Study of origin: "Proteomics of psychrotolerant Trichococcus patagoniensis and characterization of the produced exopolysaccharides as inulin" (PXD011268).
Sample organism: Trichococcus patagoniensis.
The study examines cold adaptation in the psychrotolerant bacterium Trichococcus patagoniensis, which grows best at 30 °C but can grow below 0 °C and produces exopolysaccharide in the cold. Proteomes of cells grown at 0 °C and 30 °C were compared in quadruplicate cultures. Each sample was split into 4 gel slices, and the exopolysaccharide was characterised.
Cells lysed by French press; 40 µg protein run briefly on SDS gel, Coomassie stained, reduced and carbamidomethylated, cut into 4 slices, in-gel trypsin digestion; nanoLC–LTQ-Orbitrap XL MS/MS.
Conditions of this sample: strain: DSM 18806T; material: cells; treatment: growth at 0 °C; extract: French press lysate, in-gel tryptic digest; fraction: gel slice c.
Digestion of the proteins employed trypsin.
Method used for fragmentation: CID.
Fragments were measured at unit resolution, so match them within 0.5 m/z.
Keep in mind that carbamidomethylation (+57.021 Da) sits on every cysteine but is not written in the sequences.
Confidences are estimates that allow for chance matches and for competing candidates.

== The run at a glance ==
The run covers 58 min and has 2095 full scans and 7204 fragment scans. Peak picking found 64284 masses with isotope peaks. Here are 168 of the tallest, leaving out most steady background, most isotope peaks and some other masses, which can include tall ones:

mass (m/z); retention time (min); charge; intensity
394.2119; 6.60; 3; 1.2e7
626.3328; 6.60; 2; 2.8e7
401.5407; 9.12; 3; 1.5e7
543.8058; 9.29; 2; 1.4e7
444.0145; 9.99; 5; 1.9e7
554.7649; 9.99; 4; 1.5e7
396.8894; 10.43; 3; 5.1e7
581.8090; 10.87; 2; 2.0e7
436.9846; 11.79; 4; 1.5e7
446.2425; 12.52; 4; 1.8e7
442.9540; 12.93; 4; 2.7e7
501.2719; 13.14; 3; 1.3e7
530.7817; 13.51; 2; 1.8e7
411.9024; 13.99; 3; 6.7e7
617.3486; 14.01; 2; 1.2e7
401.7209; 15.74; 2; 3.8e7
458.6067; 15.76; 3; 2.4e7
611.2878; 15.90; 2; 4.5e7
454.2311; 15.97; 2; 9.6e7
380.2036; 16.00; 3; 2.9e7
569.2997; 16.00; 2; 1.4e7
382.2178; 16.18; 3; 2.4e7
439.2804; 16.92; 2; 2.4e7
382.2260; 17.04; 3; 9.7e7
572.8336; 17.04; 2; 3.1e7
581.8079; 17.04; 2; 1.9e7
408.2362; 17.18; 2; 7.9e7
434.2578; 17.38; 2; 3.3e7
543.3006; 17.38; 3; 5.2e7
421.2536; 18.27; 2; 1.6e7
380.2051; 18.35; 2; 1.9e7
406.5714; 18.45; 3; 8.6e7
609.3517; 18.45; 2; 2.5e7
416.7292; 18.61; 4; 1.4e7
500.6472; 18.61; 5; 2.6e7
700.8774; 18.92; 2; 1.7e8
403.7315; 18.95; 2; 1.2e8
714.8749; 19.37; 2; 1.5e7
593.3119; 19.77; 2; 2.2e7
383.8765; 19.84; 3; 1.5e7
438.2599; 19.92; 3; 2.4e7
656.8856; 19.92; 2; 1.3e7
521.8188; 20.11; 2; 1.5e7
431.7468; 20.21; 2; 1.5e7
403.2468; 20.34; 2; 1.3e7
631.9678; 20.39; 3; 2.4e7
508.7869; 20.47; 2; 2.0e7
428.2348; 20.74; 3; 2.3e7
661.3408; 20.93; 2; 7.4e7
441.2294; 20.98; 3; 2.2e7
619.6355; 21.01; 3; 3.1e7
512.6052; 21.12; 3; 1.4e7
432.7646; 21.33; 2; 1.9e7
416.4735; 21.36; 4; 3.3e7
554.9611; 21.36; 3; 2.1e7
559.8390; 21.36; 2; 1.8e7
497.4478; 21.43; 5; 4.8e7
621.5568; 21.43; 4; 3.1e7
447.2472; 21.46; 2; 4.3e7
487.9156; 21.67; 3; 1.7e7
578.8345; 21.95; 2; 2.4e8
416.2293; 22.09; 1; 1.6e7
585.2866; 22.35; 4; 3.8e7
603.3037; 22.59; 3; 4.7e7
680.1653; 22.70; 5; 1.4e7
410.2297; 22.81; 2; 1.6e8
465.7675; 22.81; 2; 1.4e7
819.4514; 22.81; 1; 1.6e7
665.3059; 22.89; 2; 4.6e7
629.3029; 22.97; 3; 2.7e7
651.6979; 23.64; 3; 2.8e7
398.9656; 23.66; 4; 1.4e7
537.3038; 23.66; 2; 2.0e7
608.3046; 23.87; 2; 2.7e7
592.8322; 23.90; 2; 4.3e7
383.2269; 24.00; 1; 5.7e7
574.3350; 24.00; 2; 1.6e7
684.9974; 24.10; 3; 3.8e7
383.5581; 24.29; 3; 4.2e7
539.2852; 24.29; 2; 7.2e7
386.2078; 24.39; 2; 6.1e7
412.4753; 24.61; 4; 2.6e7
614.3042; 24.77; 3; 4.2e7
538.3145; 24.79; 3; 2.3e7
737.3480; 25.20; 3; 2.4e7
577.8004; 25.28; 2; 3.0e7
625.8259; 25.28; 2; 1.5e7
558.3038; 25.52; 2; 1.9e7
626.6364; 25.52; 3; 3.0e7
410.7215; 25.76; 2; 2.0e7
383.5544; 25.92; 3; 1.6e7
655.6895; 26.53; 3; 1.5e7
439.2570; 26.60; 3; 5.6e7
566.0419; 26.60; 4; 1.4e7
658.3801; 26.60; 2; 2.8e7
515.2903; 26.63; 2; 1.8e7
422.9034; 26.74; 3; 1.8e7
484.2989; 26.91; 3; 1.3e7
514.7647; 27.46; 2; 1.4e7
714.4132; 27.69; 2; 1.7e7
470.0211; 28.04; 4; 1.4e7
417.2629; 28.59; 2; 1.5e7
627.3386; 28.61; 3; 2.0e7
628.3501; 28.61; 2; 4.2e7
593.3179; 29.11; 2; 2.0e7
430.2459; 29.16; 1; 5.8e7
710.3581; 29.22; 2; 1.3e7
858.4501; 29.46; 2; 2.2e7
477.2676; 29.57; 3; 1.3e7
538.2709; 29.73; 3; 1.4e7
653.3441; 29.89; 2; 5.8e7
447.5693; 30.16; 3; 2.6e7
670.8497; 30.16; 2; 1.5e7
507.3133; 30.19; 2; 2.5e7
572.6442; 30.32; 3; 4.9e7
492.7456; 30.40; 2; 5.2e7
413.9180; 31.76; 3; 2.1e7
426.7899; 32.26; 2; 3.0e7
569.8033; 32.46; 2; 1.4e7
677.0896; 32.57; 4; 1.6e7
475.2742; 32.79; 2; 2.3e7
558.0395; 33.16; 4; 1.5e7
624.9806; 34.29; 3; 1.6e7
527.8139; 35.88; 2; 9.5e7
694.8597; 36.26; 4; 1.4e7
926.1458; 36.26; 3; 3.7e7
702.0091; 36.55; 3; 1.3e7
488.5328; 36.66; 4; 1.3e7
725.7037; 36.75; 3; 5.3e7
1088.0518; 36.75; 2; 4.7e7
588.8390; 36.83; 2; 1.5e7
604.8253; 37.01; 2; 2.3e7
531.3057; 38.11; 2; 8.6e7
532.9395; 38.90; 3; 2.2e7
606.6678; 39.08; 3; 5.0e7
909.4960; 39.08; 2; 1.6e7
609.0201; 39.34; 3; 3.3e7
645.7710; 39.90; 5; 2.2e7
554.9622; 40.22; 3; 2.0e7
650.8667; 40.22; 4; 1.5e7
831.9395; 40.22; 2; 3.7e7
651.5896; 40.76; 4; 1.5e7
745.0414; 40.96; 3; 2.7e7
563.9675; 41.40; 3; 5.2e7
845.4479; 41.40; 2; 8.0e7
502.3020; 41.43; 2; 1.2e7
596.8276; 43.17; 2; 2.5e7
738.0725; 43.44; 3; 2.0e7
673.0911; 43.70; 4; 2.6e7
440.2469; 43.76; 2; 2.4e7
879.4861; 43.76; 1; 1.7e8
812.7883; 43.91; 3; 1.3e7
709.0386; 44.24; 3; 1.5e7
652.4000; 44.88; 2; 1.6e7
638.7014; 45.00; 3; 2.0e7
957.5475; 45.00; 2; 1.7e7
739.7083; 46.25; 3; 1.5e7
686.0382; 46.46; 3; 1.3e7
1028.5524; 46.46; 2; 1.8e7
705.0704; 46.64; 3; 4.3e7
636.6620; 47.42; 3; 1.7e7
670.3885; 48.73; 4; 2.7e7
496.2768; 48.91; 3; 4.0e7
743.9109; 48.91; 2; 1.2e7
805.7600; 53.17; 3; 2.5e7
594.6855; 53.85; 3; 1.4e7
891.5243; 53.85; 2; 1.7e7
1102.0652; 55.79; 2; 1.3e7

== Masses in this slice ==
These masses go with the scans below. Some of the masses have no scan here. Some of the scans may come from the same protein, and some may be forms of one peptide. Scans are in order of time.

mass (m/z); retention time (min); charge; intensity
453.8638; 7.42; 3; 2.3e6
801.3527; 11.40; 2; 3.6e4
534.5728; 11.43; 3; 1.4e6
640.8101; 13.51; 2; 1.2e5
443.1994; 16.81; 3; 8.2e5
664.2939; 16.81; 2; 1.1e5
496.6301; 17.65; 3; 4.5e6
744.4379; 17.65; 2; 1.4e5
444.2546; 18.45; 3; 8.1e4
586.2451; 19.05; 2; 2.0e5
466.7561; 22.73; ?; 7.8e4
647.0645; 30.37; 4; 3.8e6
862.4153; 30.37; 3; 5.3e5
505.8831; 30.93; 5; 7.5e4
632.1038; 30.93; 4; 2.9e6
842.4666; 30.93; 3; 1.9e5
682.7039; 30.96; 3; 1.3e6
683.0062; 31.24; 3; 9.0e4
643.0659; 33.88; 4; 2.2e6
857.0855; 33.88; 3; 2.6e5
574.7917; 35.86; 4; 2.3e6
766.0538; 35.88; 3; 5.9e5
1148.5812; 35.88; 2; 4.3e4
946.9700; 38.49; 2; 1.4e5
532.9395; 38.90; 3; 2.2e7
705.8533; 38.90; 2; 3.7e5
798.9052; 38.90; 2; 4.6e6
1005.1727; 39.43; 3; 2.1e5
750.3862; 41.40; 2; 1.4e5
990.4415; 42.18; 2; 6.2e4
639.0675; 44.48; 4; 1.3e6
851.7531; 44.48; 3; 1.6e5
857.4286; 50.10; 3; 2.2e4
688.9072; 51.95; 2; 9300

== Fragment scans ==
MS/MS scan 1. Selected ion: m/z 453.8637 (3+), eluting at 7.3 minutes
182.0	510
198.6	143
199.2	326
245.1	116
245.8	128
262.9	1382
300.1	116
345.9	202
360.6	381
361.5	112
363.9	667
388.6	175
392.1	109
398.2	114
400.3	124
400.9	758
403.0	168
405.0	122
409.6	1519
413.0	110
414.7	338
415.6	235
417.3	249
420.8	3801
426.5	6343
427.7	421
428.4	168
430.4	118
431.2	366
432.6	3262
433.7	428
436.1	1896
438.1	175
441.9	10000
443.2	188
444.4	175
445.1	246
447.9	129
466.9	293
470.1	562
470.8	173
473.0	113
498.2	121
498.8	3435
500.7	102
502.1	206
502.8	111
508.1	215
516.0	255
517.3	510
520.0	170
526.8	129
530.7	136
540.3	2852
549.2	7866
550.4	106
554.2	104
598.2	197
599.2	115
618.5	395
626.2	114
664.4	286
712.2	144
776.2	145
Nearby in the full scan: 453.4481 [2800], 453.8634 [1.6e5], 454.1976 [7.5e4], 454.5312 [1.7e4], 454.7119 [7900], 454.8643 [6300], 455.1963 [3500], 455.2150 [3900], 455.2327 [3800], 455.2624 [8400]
Proposed peptide: DM(ox)TGVGMM(diox)DAKR - tentative; or DM(ox)TGVGM(diox)MDAKR - speculative
Localization is not certain.
From: Elongation factor Ts (tsf, A0A2T5IK99)
Labelled peaks (first sequence):
* 262.9 = b2
* 363.9 = b3
* 409.6 = y11-H2O+++
* 420.8 = y7++
* 436.1 = b8++
* 470.1 = y8++
* 498.8 = y9++
* 502.1 = b5-H2O
* 540.3 = y10-H2O++
* 549.2 = y10++

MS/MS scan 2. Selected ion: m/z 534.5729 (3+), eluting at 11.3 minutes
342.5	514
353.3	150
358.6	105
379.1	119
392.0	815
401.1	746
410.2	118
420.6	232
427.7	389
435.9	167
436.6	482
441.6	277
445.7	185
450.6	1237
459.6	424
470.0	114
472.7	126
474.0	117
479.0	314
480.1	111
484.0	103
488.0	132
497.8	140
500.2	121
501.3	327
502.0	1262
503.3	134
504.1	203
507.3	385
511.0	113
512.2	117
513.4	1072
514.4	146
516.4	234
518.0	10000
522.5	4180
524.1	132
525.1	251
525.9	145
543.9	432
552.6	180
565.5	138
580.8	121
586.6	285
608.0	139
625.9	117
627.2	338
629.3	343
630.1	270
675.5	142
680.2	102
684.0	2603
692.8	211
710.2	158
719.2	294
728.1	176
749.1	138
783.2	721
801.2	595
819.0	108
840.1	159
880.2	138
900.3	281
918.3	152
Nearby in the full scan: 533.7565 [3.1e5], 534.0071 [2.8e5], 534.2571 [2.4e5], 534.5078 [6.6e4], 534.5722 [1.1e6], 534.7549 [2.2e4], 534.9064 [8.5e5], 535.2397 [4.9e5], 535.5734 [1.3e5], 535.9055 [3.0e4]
Proposed peptide: ELRDM(ox)TGVGMM(diox)DAK - tentative; or ELRDM(ox)TGVGM(diox)MDAK - tentative
Localization is not certain.
From: Elongation factor Ts (tsf, A0A2T5IK99)
Labelled peaks (first sequence):
* 342.5 = y6++
* 392.0 = y7++
* 420.6 = y8++
* 450.6 = b8-H2O++
* 459.6 = b8++
* 627.2 = y5
* 684.0 = y6
* 692.8 = b12++
* 783.2 = y7
* 801.2 = b7-H2O
* 900.3 = b8-H2O

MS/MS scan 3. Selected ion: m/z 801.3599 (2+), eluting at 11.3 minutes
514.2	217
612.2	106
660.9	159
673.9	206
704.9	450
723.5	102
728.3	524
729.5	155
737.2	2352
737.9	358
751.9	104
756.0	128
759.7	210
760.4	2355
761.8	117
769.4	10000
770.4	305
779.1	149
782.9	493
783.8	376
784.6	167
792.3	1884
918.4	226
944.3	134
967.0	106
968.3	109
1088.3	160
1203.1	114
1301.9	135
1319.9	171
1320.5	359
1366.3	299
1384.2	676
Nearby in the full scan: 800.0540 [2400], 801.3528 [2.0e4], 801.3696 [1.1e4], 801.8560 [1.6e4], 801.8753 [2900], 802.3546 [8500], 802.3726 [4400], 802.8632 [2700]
Proposed peptide: ELRDM(ox)TGVGM(diox)MDAK - tentative; or ELRDM(ox)TGVGMM(diox)DAK - speculative
Localization is not certain.
From: Elongation factor Ts (tsf, A0A2T5IK99)
Labelled peaks (first sequence):
* 514.2 = b4
* 737.2 = y13++
* 782.9 = y7
* 792.3 = parent-H2O++
* 918.4 = b8
* 1366.3 = b12-H2O
* 1384.2 = b12

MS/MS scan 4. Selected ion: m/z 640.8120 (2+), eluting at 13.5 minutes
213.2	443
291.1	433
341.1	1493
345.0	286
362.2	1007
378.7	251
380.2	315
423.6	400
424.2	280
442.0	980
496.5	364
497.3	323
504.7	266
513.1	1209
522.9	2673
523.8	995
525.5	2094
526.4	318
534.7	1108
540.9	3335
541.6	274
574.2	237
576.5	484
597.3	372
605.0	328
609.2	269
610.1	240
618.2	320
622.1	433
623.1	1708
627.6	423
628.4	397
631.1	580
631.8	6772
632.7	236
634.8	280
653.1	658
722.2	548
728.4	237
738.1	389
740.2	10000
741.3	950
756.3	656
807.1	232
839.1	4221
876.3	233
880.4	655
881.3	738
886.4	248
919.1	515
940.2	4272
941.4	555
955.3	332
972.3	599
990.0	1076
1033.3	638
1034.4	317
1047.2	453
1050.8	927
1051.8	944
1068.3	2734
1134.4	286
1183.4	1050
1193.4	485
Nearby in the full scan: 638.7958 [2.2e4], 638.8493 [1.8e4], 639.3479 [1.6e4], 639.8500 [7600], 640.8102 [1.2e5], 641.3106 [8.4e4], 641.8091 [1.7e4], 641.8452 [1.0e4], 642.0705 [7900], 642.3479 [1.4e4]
Proposed peptide: PDQTVSQYAGSK - firm
From: Elongation factor Ts (tsf, A0A2T5IK99)
Labelled peaks:
* 291.1 = y3
* 341.1 = b3
* 345.0 = y4-NH3
* 362.2 = y4
* 442.0 = b4
* 513.1 = a5
* 522.9 = b5-H2O
* 523.8 = b5-H2O iso1
* 534.7 = y10++
* 540.9 = b5
* 631.8 = parent-H2O++
* 653.1 = y6
* 722.2 = y7-H2O
* 738.1 = b7-H2O
* 740.2 = y7
* 741.3 = y7 iso1
* 756.3 = b7
* 839.1 = y8
* 919.1 = b8
* 940.2 = y9
* 972.3 = b9-H2O
* 1047.2 = b10
* 1068.3 = y10
* 1134.4 = b11
* 1183.4 = y11

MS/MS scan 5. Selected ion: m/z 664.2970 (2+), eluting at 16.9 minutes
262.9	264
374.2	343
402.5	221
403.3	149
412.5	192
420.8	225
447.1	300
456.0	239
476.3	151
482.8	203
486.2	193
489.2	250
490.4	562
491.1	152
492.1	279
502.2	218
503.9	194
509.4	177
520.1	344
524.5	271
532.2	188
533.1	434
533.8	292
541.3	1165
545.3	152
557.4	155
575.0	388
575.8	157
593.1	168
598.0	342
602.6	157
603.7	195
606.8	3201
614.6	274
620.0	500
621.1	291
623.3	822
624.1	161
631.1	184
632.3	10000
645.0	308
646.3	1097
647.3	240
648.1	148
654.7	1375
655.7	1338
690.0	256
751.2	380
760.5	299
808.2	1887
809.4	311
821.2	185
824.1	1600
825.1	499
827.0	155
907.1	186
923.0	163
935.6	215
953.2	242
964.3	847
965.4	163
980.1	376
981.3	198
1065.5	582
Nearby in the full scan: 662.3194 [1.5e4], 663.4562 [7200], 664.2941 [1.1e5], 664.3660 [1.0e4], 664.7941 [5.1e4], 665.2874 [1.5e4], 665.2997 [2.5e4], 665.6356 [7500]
Proposed peptide: DM(ox)TGVGMMDAKR - firm
From: Elongation factor Ts (tsf, A0A2T5IK99)
Labelled peaks:
* 262.9 = b2
* 374.2 = y3
* 420.8 = b4
* 489.2 = y4
* 492.1 = a5
* 520.1 = b5
* 533.1 = y10++
* 606.8 = y11++
* 751.2 = y6
* 808.2 = y7
* 964.3 = y9
* 965.4 = y9 iso1
* 1065.5 = y10

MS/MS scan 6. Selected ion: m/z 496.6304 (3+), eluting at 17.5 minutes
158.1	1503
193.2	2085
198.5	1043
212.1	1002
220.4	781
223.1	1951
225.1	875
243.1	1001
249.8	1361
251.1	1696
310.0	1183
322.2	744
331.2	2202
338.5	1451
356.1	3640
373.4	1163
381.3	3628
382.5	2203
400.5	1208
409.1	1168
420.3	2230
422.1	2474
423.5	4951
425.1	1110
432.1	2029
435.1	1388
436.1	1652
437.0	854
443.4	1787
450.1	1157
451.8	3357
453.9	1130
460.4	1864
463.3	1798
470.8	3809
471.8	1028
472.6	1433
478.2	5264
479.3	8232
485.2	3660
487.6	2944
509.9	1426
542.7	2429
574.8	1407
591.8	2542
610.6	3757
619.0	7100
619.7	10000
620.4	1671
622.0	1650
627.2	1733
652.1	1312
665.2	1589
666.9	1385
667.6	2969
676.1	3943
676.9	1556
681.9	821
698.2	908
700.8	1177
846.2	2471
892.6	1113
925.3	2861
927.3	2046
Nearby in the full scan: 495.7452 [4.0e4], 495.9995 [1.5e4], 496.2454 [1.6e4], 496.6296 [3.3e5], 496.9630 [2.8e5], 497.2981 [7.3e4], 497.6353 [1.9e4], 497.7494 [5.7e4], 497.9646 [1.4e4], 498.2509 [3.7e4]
Proposed peptide: HIALKPEGTAPVVR - good
From: Histidine--tRNA ligase (hisS, A0A2T5IKC9)
Labelled peaks:
* 223.1 = a2
* 251.1 = b2
* 423.5 = b8++
* 435.1 = b4
* 463.3 = y9++
* 509.9 = b10++
* 619.7 = y12++
* 676.1 = y13++
* 846.2 = b8
* 925.3 = y9

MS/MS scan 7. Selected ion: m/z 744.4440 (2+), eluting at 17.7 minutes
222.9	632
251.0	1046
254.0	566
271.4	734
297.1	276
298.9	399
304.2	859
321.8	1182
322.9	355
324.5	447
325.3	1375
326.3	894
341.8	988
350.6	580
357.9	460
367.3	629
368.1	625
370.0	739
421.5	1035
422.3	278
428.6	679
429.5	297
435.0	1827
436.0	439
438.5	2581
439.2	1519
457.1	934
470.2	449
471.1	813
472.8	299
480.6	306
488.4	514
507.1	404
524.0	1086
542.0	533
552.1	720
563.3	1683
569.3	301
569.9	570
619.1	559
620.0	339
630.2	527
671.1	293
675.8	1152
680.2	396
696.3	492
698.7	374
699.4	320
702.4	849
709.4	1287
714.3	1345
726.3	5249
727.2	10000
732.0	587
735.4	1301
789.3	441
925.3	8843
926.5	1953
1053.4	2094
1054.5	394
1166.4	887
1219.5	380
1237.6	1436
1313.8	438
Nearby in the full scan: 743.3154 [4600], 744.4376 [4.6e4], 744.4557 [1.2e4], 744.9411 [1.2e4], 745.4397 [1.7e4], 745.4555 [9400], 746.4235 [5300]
The same neutral mass as scan 6, in a different charge state and at about the same time. Shared peaks include scan 6's b2, b4, y9 and y13++.
Proposed peptide: HIALKPEGTAPVVR - firm
From: Histidine--tRNA ligase (hisS, A0A2T5IKC9)
Labelled peaks:
* 222.9 = a2
* 251.0 = b2
* 435.0 = b4
* 436.0 = b4 iso1
* 470.2 = y4
* 563.3 = b5
* 619.1 = y12++
* 675.8 = y13++
* 735.4 = parent-H2O++
* 789.3 = b7
* 925.3 = y9
* 926.5 = y9 iso1
* 1053.4 = y10
* 1054.5 = y10 iso1
* 1166.4 = y11
* 1219.5 = y12-H2O
* 1237.6 = y12

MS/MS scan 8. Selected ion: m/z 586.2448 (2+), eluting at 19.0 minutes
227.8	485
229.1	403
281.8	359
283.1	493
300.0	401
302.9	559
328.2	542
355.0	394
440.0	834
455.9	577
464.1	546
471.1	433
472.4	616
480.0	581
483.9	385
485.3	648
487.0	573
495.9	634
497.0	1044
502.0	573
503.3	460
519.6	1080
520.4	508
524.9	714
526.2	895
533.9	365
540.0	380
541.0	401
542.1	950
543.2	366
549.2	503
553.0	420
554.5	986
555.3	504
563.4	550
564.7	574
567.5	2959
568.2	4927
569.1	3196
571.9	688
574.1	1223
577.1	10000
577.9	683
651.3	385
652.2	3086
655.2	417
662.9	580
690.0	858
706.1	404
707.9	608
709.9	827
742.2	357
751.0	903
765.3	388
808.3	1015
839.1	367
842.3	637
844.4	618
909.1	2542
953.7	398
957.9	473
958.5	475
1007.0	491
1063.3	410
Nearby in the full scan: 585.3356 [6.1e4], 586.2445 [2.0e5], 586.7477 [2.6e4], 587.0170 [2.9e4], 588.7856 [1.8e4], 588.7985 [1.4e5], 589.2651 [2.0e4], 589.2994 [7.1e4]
Relative to scan 5, this peptide measures about 156.10 Da lighter. Shifted by that mass: scan 5's y7 to 652.2 (y6 here), y9 to 808.3 (y8 here), y10 to 909.1 (y9 here).
Proposed peptide: DM(ox)TGVGMMDAK - firm
From: Elongation factor Ts (tsf, A0A2T5IK99)
Labelled peaks:
* 464.1 = y4
* 519.6 = y10-H2O++
* 652.2 = y6
* 751.0 = y7
* 808.3 = y8
* 909.1 = y9

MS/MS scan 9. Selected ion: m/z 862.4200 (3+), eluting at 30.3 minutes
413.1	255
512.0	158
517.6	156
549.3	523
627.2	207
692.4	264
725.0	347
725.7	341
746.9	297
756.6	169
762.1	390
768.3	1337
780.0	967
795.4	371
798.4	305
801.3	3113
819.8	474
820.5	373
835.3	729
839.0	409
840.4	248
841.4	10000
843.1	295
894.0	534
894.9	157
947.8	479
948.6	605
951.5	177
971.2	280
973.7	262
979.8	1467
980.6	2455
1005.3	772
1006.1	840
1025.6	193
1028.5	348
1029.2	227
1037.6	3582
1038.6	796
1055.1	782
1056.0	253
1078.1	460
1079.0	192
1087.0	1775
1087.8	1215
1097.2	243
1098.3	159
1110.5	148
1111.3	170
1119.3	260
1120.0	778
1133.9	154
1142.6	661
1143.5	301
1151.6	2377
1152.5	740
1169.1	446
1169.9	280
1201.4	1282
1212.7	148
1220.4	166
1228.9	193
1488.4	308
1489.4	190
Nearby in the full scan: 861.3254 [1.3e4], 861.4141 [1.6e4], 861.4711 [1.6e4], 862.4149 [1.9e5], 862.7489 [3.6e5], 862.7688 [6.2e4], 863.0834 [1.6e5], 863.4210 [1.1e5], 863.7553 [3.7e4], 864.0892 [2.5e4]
Proposed peptide: ALVEVDGDM(ox)EKAVDYLRENGM(ox)AK - firm
From: Elongation factor Ts (tsf, A0A2T5IK99)
Labelled peaks:
* 413.1 = b4
* 549.3 = y9++
* 627.2 = b6
* 768.3 = y20+++
* 801.3 = y21+++
* 894.0 = y15++
* 979.8 = y17++
* 1037.6 = y18++
* 1087.0 = y19++
* 1151.6 = y20++
* 1201.4 = y21++

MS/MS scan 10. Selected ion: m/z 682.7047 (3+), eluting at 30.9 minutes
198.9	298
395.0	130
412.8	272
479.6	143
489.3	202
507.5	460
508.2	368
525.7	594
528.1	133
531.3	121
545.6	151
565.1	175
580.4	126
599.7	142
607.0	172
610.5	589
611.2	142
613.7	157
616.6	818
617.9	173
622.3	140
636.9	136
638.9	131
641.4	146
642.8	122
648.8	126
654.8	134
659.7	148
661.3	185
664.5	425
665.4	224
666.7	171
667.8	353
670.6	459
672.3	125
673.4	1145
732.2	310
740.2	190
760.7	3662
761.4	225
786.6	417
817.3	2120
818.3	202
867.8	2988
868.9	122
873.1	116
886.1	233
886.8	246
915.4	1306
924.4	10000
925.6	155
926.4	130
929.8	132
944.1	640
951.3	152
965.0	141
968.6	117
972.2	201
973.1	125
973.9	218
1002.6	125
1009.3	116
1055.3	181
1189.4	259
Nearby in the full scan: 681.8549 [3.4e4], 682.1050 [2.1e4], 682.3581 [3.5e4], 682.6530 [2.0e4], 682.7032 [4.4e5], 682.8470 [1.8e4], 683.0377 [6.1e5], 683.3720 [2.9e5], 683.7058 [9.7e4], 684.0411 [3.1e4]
Proposed peptide: VVLTIGEDELNNKQAQFK - firm
From: Histidine--tRNA ligase (hisS, A0A2T5IKC9)
Labelled peaks:
* 489.3 = y8++
* 610.5 = y10++
* 616.6 = y16+++
* 667.8 = y11++
* 760.7 = y13++
* 817.3 = y14++
* 867.8 = y15++ or b16-H2O++
* 915.4 = y16-H2O++
* 924.4 = y16++
* 973.9 = y17++

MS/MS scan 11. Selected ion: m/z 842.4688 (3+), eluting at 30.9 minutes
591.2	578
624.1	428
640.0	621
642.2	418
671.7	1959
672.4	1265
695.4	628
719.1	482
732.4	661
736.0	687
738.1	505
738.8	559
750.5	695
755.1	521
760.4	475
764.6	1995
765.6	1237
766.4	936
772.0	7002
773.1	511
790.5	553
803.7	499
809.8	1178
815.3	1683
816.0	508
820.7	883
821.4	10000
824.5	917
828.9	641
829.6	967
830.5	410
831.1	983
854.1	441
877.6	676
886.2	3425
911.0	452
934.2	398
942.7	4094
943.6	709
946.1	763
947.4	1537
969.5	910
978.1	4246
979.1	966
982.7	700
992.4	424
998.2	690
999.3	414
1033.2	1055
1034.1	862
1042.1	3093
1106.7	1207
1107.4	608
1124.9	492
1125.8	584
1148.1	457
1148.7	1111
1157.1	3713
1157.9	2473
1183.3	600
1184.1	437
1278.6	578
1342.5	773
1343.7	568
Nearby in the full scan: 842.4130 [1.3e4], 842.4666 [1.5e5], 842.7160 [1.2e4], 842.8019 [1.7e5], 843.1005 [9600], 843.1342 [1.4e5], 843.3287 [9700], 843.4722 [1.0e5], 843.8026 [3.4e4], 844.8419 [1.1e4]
Proposed peptide: VLTEQALNEGKPANIVEKM(ox)IVGR - firm
From: Elongation factor Ts (tsf, A0A2T5IK99)
Labelled peaks:
* 642.2 = b6
* 671.7 = y12++
* 736.0 = y13++
* 764.6 = y14++
* 772.0 = y21+++
* 809.8 = y22+++
* 886.2 = y16++
* 942.7 = y17++
* 947.4 = y8
* 978.1 = y18++
* 1042.1 = y19++
* 1106.7 = y20++
* 1157.1 = y21++

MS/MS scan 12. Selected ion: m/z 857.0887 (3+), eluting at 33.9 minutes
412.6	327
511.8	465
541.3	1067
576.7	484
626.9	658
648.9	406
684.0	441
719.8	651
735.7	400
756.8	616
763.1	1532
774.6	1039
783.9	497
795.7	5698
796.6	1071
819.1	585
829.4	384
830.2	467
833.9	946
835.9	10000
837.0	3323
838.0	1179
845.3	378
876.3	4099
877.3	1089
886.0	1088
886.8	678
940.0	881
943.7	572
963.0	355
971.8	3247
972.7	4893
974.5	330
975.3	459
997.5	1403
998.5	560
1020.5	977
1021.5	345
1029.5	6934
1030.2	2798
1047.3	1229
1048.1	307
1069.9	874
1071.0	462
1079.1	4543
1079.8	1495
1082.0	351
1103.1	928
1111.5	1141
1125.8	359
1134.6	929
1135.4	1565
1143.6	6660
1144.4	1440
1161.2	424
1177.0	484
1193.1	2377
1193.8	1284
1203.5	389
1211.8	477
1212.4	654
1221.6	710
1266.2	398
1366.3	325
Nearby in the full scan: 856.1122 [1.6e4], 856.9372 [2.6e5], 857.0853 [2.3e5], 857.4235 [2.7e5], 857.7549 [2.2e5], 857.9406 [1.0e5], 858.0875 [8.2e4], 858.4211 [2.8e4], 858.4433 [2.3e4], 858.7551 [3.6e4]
Compared with scan 9, the neutral mass is about 15.99 Da lighter. Shifted by that mass, divided by the ion's charge: scan 9's y9++ to 541.3, y15++ to 886.0, y17++ to 971.8, y18++ to 1029.5, y19++ to 1079.1.
Proposed peptide: ALVEVDGDM(ox)EKAVDYLRENGMAK - good; or ALVEVDGDMEKAVDYLRENGM(ox)AK - speculative
Localization is not certain.
From: Elongation factor Ts (tsf, A0A2T5IK99)
Labelled peaks (first sequence):
* 541.3 = y9++
* 763.1 = y20+++
* 795.7 = y21+++
* 886.0 = y15++
* 943.7 = y16++
* 971.8 = y17++
* 1020.5 = y18-H2O++
* 1029.5 = y18++
* 1069.9 = y19-H2O++
* 1079.1 = y19++
* 1111.5 = b20++
* 1134.6 = y20-H2O++
* 1143.6 = y20++
* 1193.1 = y21++

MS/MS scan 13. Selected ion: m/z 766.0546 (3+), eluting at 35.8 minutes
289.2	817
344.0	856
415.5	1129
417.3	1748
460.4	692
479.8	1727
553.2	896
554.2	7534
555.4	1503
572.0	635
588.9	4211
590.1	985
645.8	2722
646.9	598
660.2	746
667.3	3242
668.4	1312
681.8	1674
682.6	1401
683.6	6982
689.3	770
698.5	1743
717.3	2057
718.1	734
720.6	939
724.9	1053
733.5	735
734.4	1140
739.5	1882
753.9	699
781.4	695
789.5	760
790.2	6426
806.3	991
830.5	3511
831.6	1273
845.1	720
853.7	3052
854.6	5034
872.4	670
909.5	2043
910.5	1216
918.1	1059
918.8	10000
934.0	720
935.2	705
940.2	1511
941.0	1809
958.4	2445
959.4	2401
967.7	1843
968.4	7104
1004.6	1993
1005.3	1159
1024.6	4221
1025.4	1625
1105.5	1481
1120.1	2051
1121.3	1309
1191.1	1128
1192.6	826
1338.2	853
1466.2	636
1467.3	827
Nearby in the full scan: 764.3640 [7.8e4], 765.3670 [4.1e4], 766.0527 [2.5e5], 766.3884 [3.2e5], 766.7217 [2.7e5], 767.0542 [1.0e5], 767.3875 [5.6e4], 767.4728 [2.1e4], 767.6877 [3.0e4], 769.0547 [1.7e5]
Proposed peptide: FTIVEKTDADAFGAYLHQGGR - firm
From: Elongation factor Ts (tsf, A0A2T5IK99)
Labelled peaks:
* 289.2 = y3
* 344.0 = b3-H2O
* 417.3 = y4
* 479.8 = y9++
* 553.2 = y10++
* 554.2 = y5
* 555.4 = y5 iso1
* 588.9 = y11++
* 645.8 = y18+++
* 667.3 = y6
* 668.4 = y6 iso1
* 681.8 = y13++
* 683.6 = y19+++
* 698.5 = b13++
* 717.3 = y20+++
* 724.9 = b14-H2O++
* 739.5 = y14++
* 790.2 = y15++
* 830.5 = y7
* 831.6 = y7 iso1
* 853.7 = y16++
* 872.4 = b16++
* 909.5 = y17-H2O++
* 918.8 = y17++
* 958.4 = y9
* 968.4 = y18++
* 1004.6 = b18++
* 1005.3 = b9
* 1024.6 = y19++
* 1105.5 = y10

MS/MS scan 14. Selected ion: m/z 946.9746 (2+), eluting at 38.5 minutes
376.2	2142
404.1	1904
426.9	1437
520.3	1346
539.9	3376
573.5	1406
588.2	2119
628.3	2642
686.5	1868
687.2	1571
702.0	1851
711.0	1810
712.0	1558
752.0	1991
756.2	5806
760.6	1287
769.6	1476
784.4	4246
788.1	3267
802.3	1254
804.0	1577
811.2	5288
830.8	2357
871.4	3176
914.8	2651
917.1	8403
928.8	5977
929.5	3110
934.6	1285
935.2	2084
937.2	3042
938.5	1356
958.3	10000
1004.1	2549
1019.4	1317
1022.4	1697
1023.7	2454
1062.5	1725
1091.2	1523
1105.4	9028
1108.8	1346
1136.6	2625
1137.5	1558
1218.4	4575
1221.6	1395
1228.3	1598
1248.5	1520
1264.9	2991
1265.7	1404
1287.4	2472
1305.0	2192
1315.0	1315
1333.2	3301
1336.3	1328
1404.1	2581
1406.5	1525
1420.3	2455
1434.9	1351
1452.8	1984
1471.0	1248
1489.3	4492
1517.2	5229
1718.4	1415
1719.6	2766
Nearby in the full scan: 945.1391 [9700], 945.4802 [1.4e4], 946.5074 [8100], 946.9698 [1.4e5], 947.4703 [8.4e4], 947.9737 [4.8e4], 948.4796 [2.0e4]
Proposed peptide: unidentified

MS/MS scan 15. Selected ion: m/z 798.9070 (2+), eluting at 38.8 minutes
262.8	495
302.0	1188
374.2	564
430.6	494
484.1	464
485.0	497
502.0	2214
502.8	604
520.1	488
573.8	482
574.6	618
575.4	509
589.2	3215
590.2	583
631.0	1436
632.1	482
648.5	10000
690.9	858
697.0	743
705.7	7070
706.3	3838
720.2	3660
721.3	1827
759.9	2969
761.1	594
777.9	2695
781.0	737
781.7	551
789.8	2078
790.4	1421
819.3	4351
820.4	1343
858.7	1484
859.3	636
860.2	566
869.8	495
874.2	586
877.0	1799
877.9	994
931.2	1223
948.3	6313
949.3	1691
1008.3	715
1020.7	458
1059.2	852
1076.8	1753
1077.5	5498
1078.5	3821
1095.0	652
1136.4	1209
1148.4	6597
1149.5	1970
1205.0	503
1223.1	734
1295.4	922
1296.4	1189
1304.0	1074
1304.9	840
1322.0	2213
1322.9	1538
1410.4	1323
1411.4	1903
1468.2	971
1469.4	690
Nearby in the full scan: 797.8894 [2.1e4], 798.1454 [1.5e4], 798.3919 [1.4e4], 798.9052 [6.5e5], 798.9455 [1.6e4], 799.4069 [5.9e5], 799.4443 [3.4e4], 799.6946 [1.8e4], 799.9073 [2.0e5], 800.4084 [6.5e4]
Proposed peptide: SVDFAEEVMSQVKK - firm
From: Elongation factor Ts (tsf, A0A2T5IK99)
Labelled peaks:
* 302.0 = b3
* 374.2 = y3
* 484.1 = y4-H2O
* 485.0 = y4-NH3
* 502.0 = b5-H2O or y4
* 520.1 = b5
* 574.6 = y10++
* 589.2 = y5
* 590.2 = y5 iso1
* 631.0 = b6-H2O
* 632.1 = b6-H2O iso1
* 648.5 = y11++
* 705.7 = y12++
* 720.2 = y6
* 721.3 = y6 iso1
* 759.9 = b7-H2O
* 761.1 = b7-H2O iso1
* 777.9 = b7
* 789.8 = parent-H2O++
* 819.3 = y7
* 820.4 = y7 iso1
* 859.3 = b8-H2O
* 877.0 = b8
* 877.9 = b8 iso1
* 931.2 = y8-NH3
* 948.3 = y8
* 949.3 = y8 iso1
* 1008.3 = b9
* 1077.5 = y9
* 1078.5 = y9 iso1
* 1148.4 = y10
* 1149.5 = y10 iso1
* 1295.4 = y11
* 1410.4 = y12

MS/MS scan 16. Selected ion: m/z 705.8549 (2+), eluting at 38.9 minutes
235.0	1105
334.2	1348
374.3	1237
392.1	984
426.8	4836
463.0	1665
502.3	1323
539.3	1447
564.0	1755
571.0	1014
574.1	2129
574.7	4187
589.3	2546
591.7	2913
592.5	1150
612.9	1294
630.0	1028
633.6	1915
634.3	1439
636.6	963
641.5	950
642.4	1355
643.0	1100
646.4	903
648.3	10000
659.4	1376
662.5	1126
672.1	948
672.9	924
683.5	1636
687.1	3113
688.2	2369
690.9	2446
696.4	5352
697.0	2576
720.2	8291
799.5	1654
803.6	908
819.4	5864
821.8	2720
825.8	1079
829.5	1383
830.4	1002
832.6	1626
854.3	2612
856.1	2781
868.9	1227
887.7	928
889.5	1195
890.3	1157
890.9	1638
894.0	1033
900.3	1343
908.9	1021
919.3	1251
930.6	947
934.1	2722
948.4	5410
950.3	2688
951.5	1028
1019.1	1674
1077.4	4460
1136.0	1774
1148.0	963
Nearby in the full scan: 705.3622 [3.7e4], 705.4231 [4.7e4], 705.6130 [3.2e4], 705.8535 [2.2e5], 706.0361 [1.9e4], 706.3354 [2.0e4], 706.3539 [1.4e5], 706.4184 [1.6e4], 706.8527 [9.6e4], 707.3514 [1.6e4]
Against scan 15, the neutral mass is about 186.10 Da lighter. The two peak together, so the shorter may have broken off the longer in the ion source. The peaks in common include that scan's y3, y5, y6, y7, y8, y9, y10++ and y11++. Shifted by that mass: that scan's b5 to 334.2 (b3 here).
Proposed peptide: DFAEEVMSQVKK - firm
From: Elongation factor Ts (tsf, A0A2T5IK99)
Labelled peaks:
* 235.0 = a2
* 334.2 = b3
* 374.3 = y3
* 463.0 = b4
* 502.3 = y4
* 539.3 = y9++
* 564.0 = a5
* 574.1 = b5-H2O
* 574.7 = y10++
* 589.3 = y5
* 648.3 = y11++
* 696.4 = parent-H2O++
* 720.2 = y6
* 819.4 = y7
* 948.4 = y8
* 1077.4 = y9

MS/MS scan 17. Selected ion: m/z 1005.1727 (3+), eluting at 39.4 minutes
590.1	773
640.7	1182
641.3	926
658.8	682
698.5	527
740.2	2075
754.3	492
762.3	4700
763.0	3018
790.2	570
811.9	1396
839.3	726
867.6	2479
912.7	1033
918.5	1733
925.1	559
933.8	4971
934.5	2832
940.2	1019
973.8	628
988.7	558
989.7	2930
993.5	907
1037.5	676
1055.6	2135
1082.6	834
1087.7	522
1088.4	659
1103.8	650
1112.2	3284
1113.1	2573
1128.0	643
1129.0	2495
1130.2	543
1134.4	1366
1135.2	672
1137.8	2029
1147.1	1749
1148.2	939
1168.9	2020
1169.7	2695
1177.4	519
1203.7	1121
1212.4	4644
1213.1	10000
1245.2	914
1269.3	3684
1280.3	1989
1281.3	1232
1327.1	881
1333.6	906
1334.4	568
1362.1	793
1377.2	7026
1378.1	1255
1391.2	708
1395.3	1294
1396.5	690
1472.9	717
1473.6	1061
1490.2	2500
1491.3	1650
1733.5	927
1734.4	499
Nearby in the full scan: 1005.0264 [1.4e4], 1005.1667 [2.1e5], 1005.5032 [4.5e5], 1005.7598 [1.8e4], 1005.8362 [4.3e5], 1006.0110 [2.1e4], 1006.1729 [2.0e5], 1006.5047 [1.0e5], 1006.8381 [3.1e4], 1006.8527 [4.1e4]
Proposed peptide: FLSEISLNDQPFVKDPDQTVSQYAGSK - firm
From: Elongation factor Ts (tsf, A0A2T5IK99)
Labelled peaks:
* 590.1 = b5
* 640.7 = y12++
* 740.2 = y7
* 762.3 = y14++
* 811.9 = y15++
* 839.3 = y8
* 867.6 = b15++
* 918.5 = y25+++
* 925.1 = y17-H2O++
* 933.8 = y17++
* 973.8 = b17++
* 1037.5 = b18++
* 1055.6 = y19++
* 1112.2 = y20++
* 1137.8 = b20++
* 1203.7 = y22-H2O++
* 1212.4 = y22++
* 1245.2 = b22++
* 1269.3 = y23++
* 1327.1 = b23++
* 1333.6 = y24++
* 1362.1 = b24++
* 1377.2 = y25++
* 1472.9 = b13-H2O

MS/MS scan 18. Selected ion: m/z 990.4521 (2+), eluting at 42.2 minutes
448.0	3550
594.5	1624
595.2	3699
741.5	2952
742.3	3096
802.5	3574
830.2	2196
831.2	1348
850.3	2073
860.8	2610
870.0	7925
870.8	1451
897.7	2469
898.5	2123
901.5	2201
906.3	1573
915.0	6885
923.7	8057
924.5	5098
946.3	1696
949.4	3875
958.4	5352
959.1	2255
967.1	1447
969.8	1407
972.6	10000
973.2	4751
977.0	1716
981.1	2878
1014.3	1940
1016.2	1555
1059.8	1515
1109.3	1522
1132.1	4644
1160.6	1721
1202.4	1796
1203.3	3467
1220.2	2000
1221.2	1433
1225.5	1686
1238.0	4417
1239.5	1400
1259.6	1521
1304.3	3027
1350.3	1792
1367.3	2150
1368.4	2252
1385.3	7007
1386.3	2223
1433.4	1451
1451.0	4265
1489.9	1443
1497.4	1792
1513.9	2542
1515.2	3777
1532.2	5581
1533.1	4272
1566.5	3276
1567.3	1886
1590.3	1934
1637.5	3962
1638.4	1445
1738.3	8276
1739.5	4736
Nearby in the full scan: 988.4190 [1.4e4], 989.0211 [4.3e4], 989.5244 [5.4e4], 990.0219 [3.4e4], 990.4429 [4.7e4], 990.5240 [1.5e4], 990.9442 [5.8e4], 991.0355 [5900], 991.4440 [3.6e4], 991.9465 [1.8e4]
Proposed peptide: IQTADM(ox)TAFNEFFGKED - firm
From: Histidine--tRNA ligase (hisS, A0A2T5IKC9)
Labelled peaks:
* 448.0 = y4
* 595.2 = y5
* 742.3 = y6
* 830.2 = b8-H2O
* 860.8 = y15-H2O++
* 870.0 = y15++
* 981.1 = parent-H2O++
* 1109.3 = b10
* 1132.1 = y9
* 1203.3 = y10
* 1304.3 = y11
* 1367.3 = b12-H2O
* 1368.4 = b12-NH3
* 1385.3 = b12
* 1386.3 = b12 iso1
* 1433.4 = y12-H2O
* 1566.5 = y13
* 1567.3 = y13 iso1
* 1637.5 = y14
* 1638.4 = y14 iso1
* 1738.3 = y15
* 1739.5 = y15 iso1

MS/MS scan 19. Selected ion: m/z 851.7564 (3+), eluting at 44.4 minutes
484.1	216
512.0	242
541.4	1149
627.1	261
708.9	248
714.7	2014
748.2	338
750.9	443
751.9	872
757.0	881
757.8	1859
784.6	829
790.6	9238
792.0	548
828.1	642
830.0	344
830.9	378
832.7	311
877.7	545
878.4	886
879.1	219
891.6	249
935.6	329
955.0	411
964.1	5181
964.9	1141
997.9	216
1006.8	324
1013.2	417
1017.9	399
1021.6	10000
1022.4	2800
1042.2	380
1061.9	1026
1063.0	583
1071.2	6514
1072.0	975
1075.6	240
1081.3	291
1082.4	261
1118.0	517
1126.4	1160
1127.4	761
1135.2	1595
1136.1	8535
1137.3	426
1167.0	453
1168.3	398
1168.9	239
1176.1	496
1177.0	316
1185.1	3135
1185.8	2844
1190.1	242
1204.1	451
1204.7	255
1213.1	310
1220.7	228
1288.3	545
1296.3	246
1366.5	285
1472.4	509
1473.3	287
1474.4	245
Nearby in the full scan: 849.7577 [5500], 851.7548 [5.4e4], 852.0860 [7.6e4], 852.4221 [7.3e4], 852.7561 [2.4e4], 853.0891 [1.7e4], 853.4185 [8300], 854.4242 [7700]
Relative to scan 12, the neutral mass is about 16.00 Da lighter. The peaks in common include scan 12's y9++. Moved by the same mass, divided by the ion's charge: scan 12's y15++ to 878.4, y16++ to 935.6, y17++ to 964.1, y18++ to 1021.6, y19++ to 1071.2.
Proposed peptide: ALVEVDGDMEKAVDYLRENGMAK - firm
From: Elongation factor Ts (tsf, A0A2T5IK99)
Labelled peaks:
* 541.4 = y9++
* 714.7 = y19+++
* 748.2 = y13++
* 757.8 = y20+++
* 784.6 = y21-H2O+++
* 790.6 = y21+++
* 878.4 = y15++
* 935.6 = y16++
* 964.1 = y17++
* 1021.6 = y18++
* 1071.2 = y19++
* 1135.2 = y20++
* 1185.1 = y21++
* 1204.1 = b22++
* 1366.5 = y12

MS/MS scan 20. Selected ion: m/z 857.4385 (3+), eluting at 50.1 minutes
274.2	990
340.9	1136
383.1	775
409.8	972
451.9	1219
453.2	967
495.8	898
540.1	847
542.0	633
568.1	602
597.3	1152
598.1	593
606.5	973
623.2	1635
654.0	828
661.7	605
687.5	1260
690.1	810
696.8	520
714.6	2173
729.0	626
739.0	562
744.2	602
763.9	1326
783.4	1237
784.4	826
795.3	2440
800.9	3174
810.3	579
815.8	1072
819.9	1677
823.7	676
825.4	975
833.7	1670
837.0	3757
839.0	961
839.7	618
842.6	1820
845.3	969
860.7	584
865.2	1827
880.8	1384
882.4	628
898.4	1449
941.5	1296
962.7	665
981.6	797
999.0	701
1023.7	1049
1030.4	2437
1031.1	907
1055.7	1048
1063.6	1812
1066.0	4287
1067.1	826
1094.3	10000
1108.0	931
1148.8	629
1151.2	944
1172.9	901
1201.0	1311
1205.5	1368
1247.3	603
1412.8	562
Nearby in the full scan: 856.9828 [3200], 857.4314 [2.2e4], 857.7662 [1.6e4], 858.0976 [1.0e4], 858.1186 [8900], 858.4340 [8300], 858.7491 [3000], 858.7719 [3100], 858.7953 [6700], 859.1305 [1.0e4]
Proposed peptide: VAVLGAGSWGTALSM(ox)VLDENGHDVR - good
From: Glycerol-3-phosphate dehydrogenase [NAD(P)+] (gpsA, A0A2T5IME9)
Labelled peaks:
* 274.2 = y2
* 383.1 = b4
* 687.5 = y19+++
* 800.9 = y23+++
* 815.8 = b17++
* 837.0 = y15++
* 898.4 = b10
* 941.5 = y8
* 981.6 = b11-H2O
* 1030.4 = y19++
* 1066.0 = y20++
* 1094.3 = y21++
* 1151.2 = y22++
* 1201.0 = y23++

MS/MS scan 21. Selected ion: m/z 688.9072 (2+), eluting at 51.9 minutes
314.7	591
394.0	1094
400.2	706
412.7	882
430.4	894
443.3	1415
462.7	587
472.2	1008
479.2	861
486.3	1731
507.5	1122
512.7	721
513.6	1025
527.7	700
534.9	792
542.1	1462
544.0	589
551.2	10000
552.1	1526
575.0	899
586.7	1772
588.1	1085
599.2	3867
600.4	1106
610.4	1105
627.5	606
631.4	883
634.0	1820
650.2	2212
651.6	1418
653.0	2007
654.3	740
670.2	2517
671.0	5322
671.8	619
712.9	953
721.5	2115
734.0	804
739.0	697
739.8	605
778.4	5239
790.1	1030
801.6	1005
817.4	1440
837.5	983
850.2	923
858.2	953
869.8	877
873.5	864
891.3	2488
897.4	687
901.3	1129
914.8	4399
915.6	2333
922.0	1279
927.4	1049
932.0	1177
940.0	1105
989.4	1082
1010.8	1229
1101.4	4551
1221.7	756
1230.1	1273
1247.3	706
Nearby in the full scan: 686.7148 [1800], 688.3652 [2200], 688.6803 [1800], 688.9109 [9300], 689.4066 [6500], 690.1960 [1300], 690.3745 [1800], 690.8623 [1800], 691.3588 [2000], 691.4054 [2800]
Proposed peptide: GFAPLIGSFVAGIK - firm
From: Virulence factor (C8U37_12015, A0A2T5ID88)
Labelled peaks:
* 486.3 = b5
* 551.2 = y11++
* 586.7 = y12++
* 599.2 = b6
* 634.0 = y6
* 721.5 = y7
* 778.4 = y8
* 891.3 = y9
* 989.4 = b10
* 1101.4 = y11

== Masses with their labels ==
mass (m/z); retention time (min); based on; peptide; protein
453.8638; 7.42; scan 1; DM(ox)TGVGMM(diox)DAKR (site uncertain); tsf
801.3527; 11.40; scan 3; ELRDM(ox)TGVGM(diox)MDAK (site uncertain); tsf
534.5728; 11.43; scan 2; ELRDM(ox)TGVGMM(diox)DAK (site uncertain); tsf
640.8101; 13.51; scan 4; PDQTVSQYAGSK; tsf
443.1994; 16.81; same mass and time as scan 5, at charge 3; DM(ox)TGVGMMDAKR; tsf
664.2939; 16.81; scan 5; DM(ox)TGVGMMDAKR; tsf
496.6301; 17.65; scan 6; HIALKPEGTAPVVR; hisS
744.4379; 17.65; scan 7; HIALKPEGTAPVVR; hisS
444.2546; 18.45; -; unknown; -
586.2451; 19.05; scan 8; DM(ox)TGVGMMDAK; tsf
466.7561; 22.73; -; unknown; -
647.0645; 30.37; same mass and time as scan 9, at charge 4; ALVEVDGDM(ox)EKAVDYLRENGM(ox)AK; tsf
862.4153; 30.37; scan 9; ALVEVDGDM(ox)EKAVDYLRENGM(ox)AK; tsf
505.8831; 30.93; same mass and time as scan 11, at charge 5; VLTEQALNEGKPANIVEKM(ox)IVGR; tsf
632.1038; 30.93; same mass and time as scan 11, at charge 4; VLTEQALNEGKPANIVEKM(ox)IVGR; tsf
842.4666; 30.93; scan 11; VLTEQALNEGKPANIVEKM(ox)IVGR; tsf
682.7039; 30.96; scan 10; VVLTIGEDELNNKQAQFK; hisS
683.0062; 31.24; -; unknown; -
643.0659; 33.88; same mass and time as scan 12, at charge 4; ALVEVDGDM(ox)EKAVDYLRENGMAK (site uncertain); tsf
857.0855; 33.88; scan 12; ALVEVDGDM(ox)EKAVDYLRENGMAK (site uncertain); tsf
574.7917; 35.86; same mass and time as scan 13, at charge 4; FTIVEKTDADAFGAYLHQGGR; tsf
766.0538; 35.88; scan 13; FTIVEKTDADAFGAYLHQGGR; tsf
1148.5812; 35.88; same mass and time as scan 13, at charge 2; FTIVEKTDADAFGAYLHQGGR; tsf
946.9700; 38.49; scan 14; unknown; -
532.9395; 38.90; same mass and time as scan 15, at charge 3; SVDFAEEVMSQVKK; tsf
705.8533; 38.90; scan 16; DFAEEVMSQVKK; tsf
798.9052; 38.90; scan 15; SVDFAEEVMSQVKK; tsf
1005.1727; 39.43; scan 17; FLSEISLNDQPFVKDPDQTVSQYAGSK; tsf
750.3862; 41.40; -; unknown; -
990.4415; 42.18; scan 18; IQTADM(ox)TAFNEFFGKED; hisS
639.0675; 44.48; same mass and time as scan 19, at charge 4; ALVEVDGDMEKAVDYLRENGMAK; tsf
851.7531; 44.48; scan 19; ALVEVDGDMEKAVDYLRENGMAK; tsf
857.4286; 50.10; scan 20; VAVLGAGSWGTALSM(ox)VLDENGHDVR; gpsA
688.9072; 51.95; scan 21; GFAPLIGSFVAGIK; Virulence factor (A0A2T5ID88)

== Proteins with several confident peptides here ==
- Scans 1, 2, 3, 4, 5, 8, 9, 11, 12, 13, 15, 16, 17 and 19: 10 peptides of Elongation factor Ts (tsf, A0A2T5IK99). These scans cover residues 11-48, 141-161, 208-230, 234-260 and 280-293 of its 293 residues.
- Scans 6, 7, 10 and 18: 3 peptides of Histidine--tRNA ligase (hisS, A0A2T5IKC9). These scans cover residues 74-87, 382-399 and 424-440 of its 440 residues.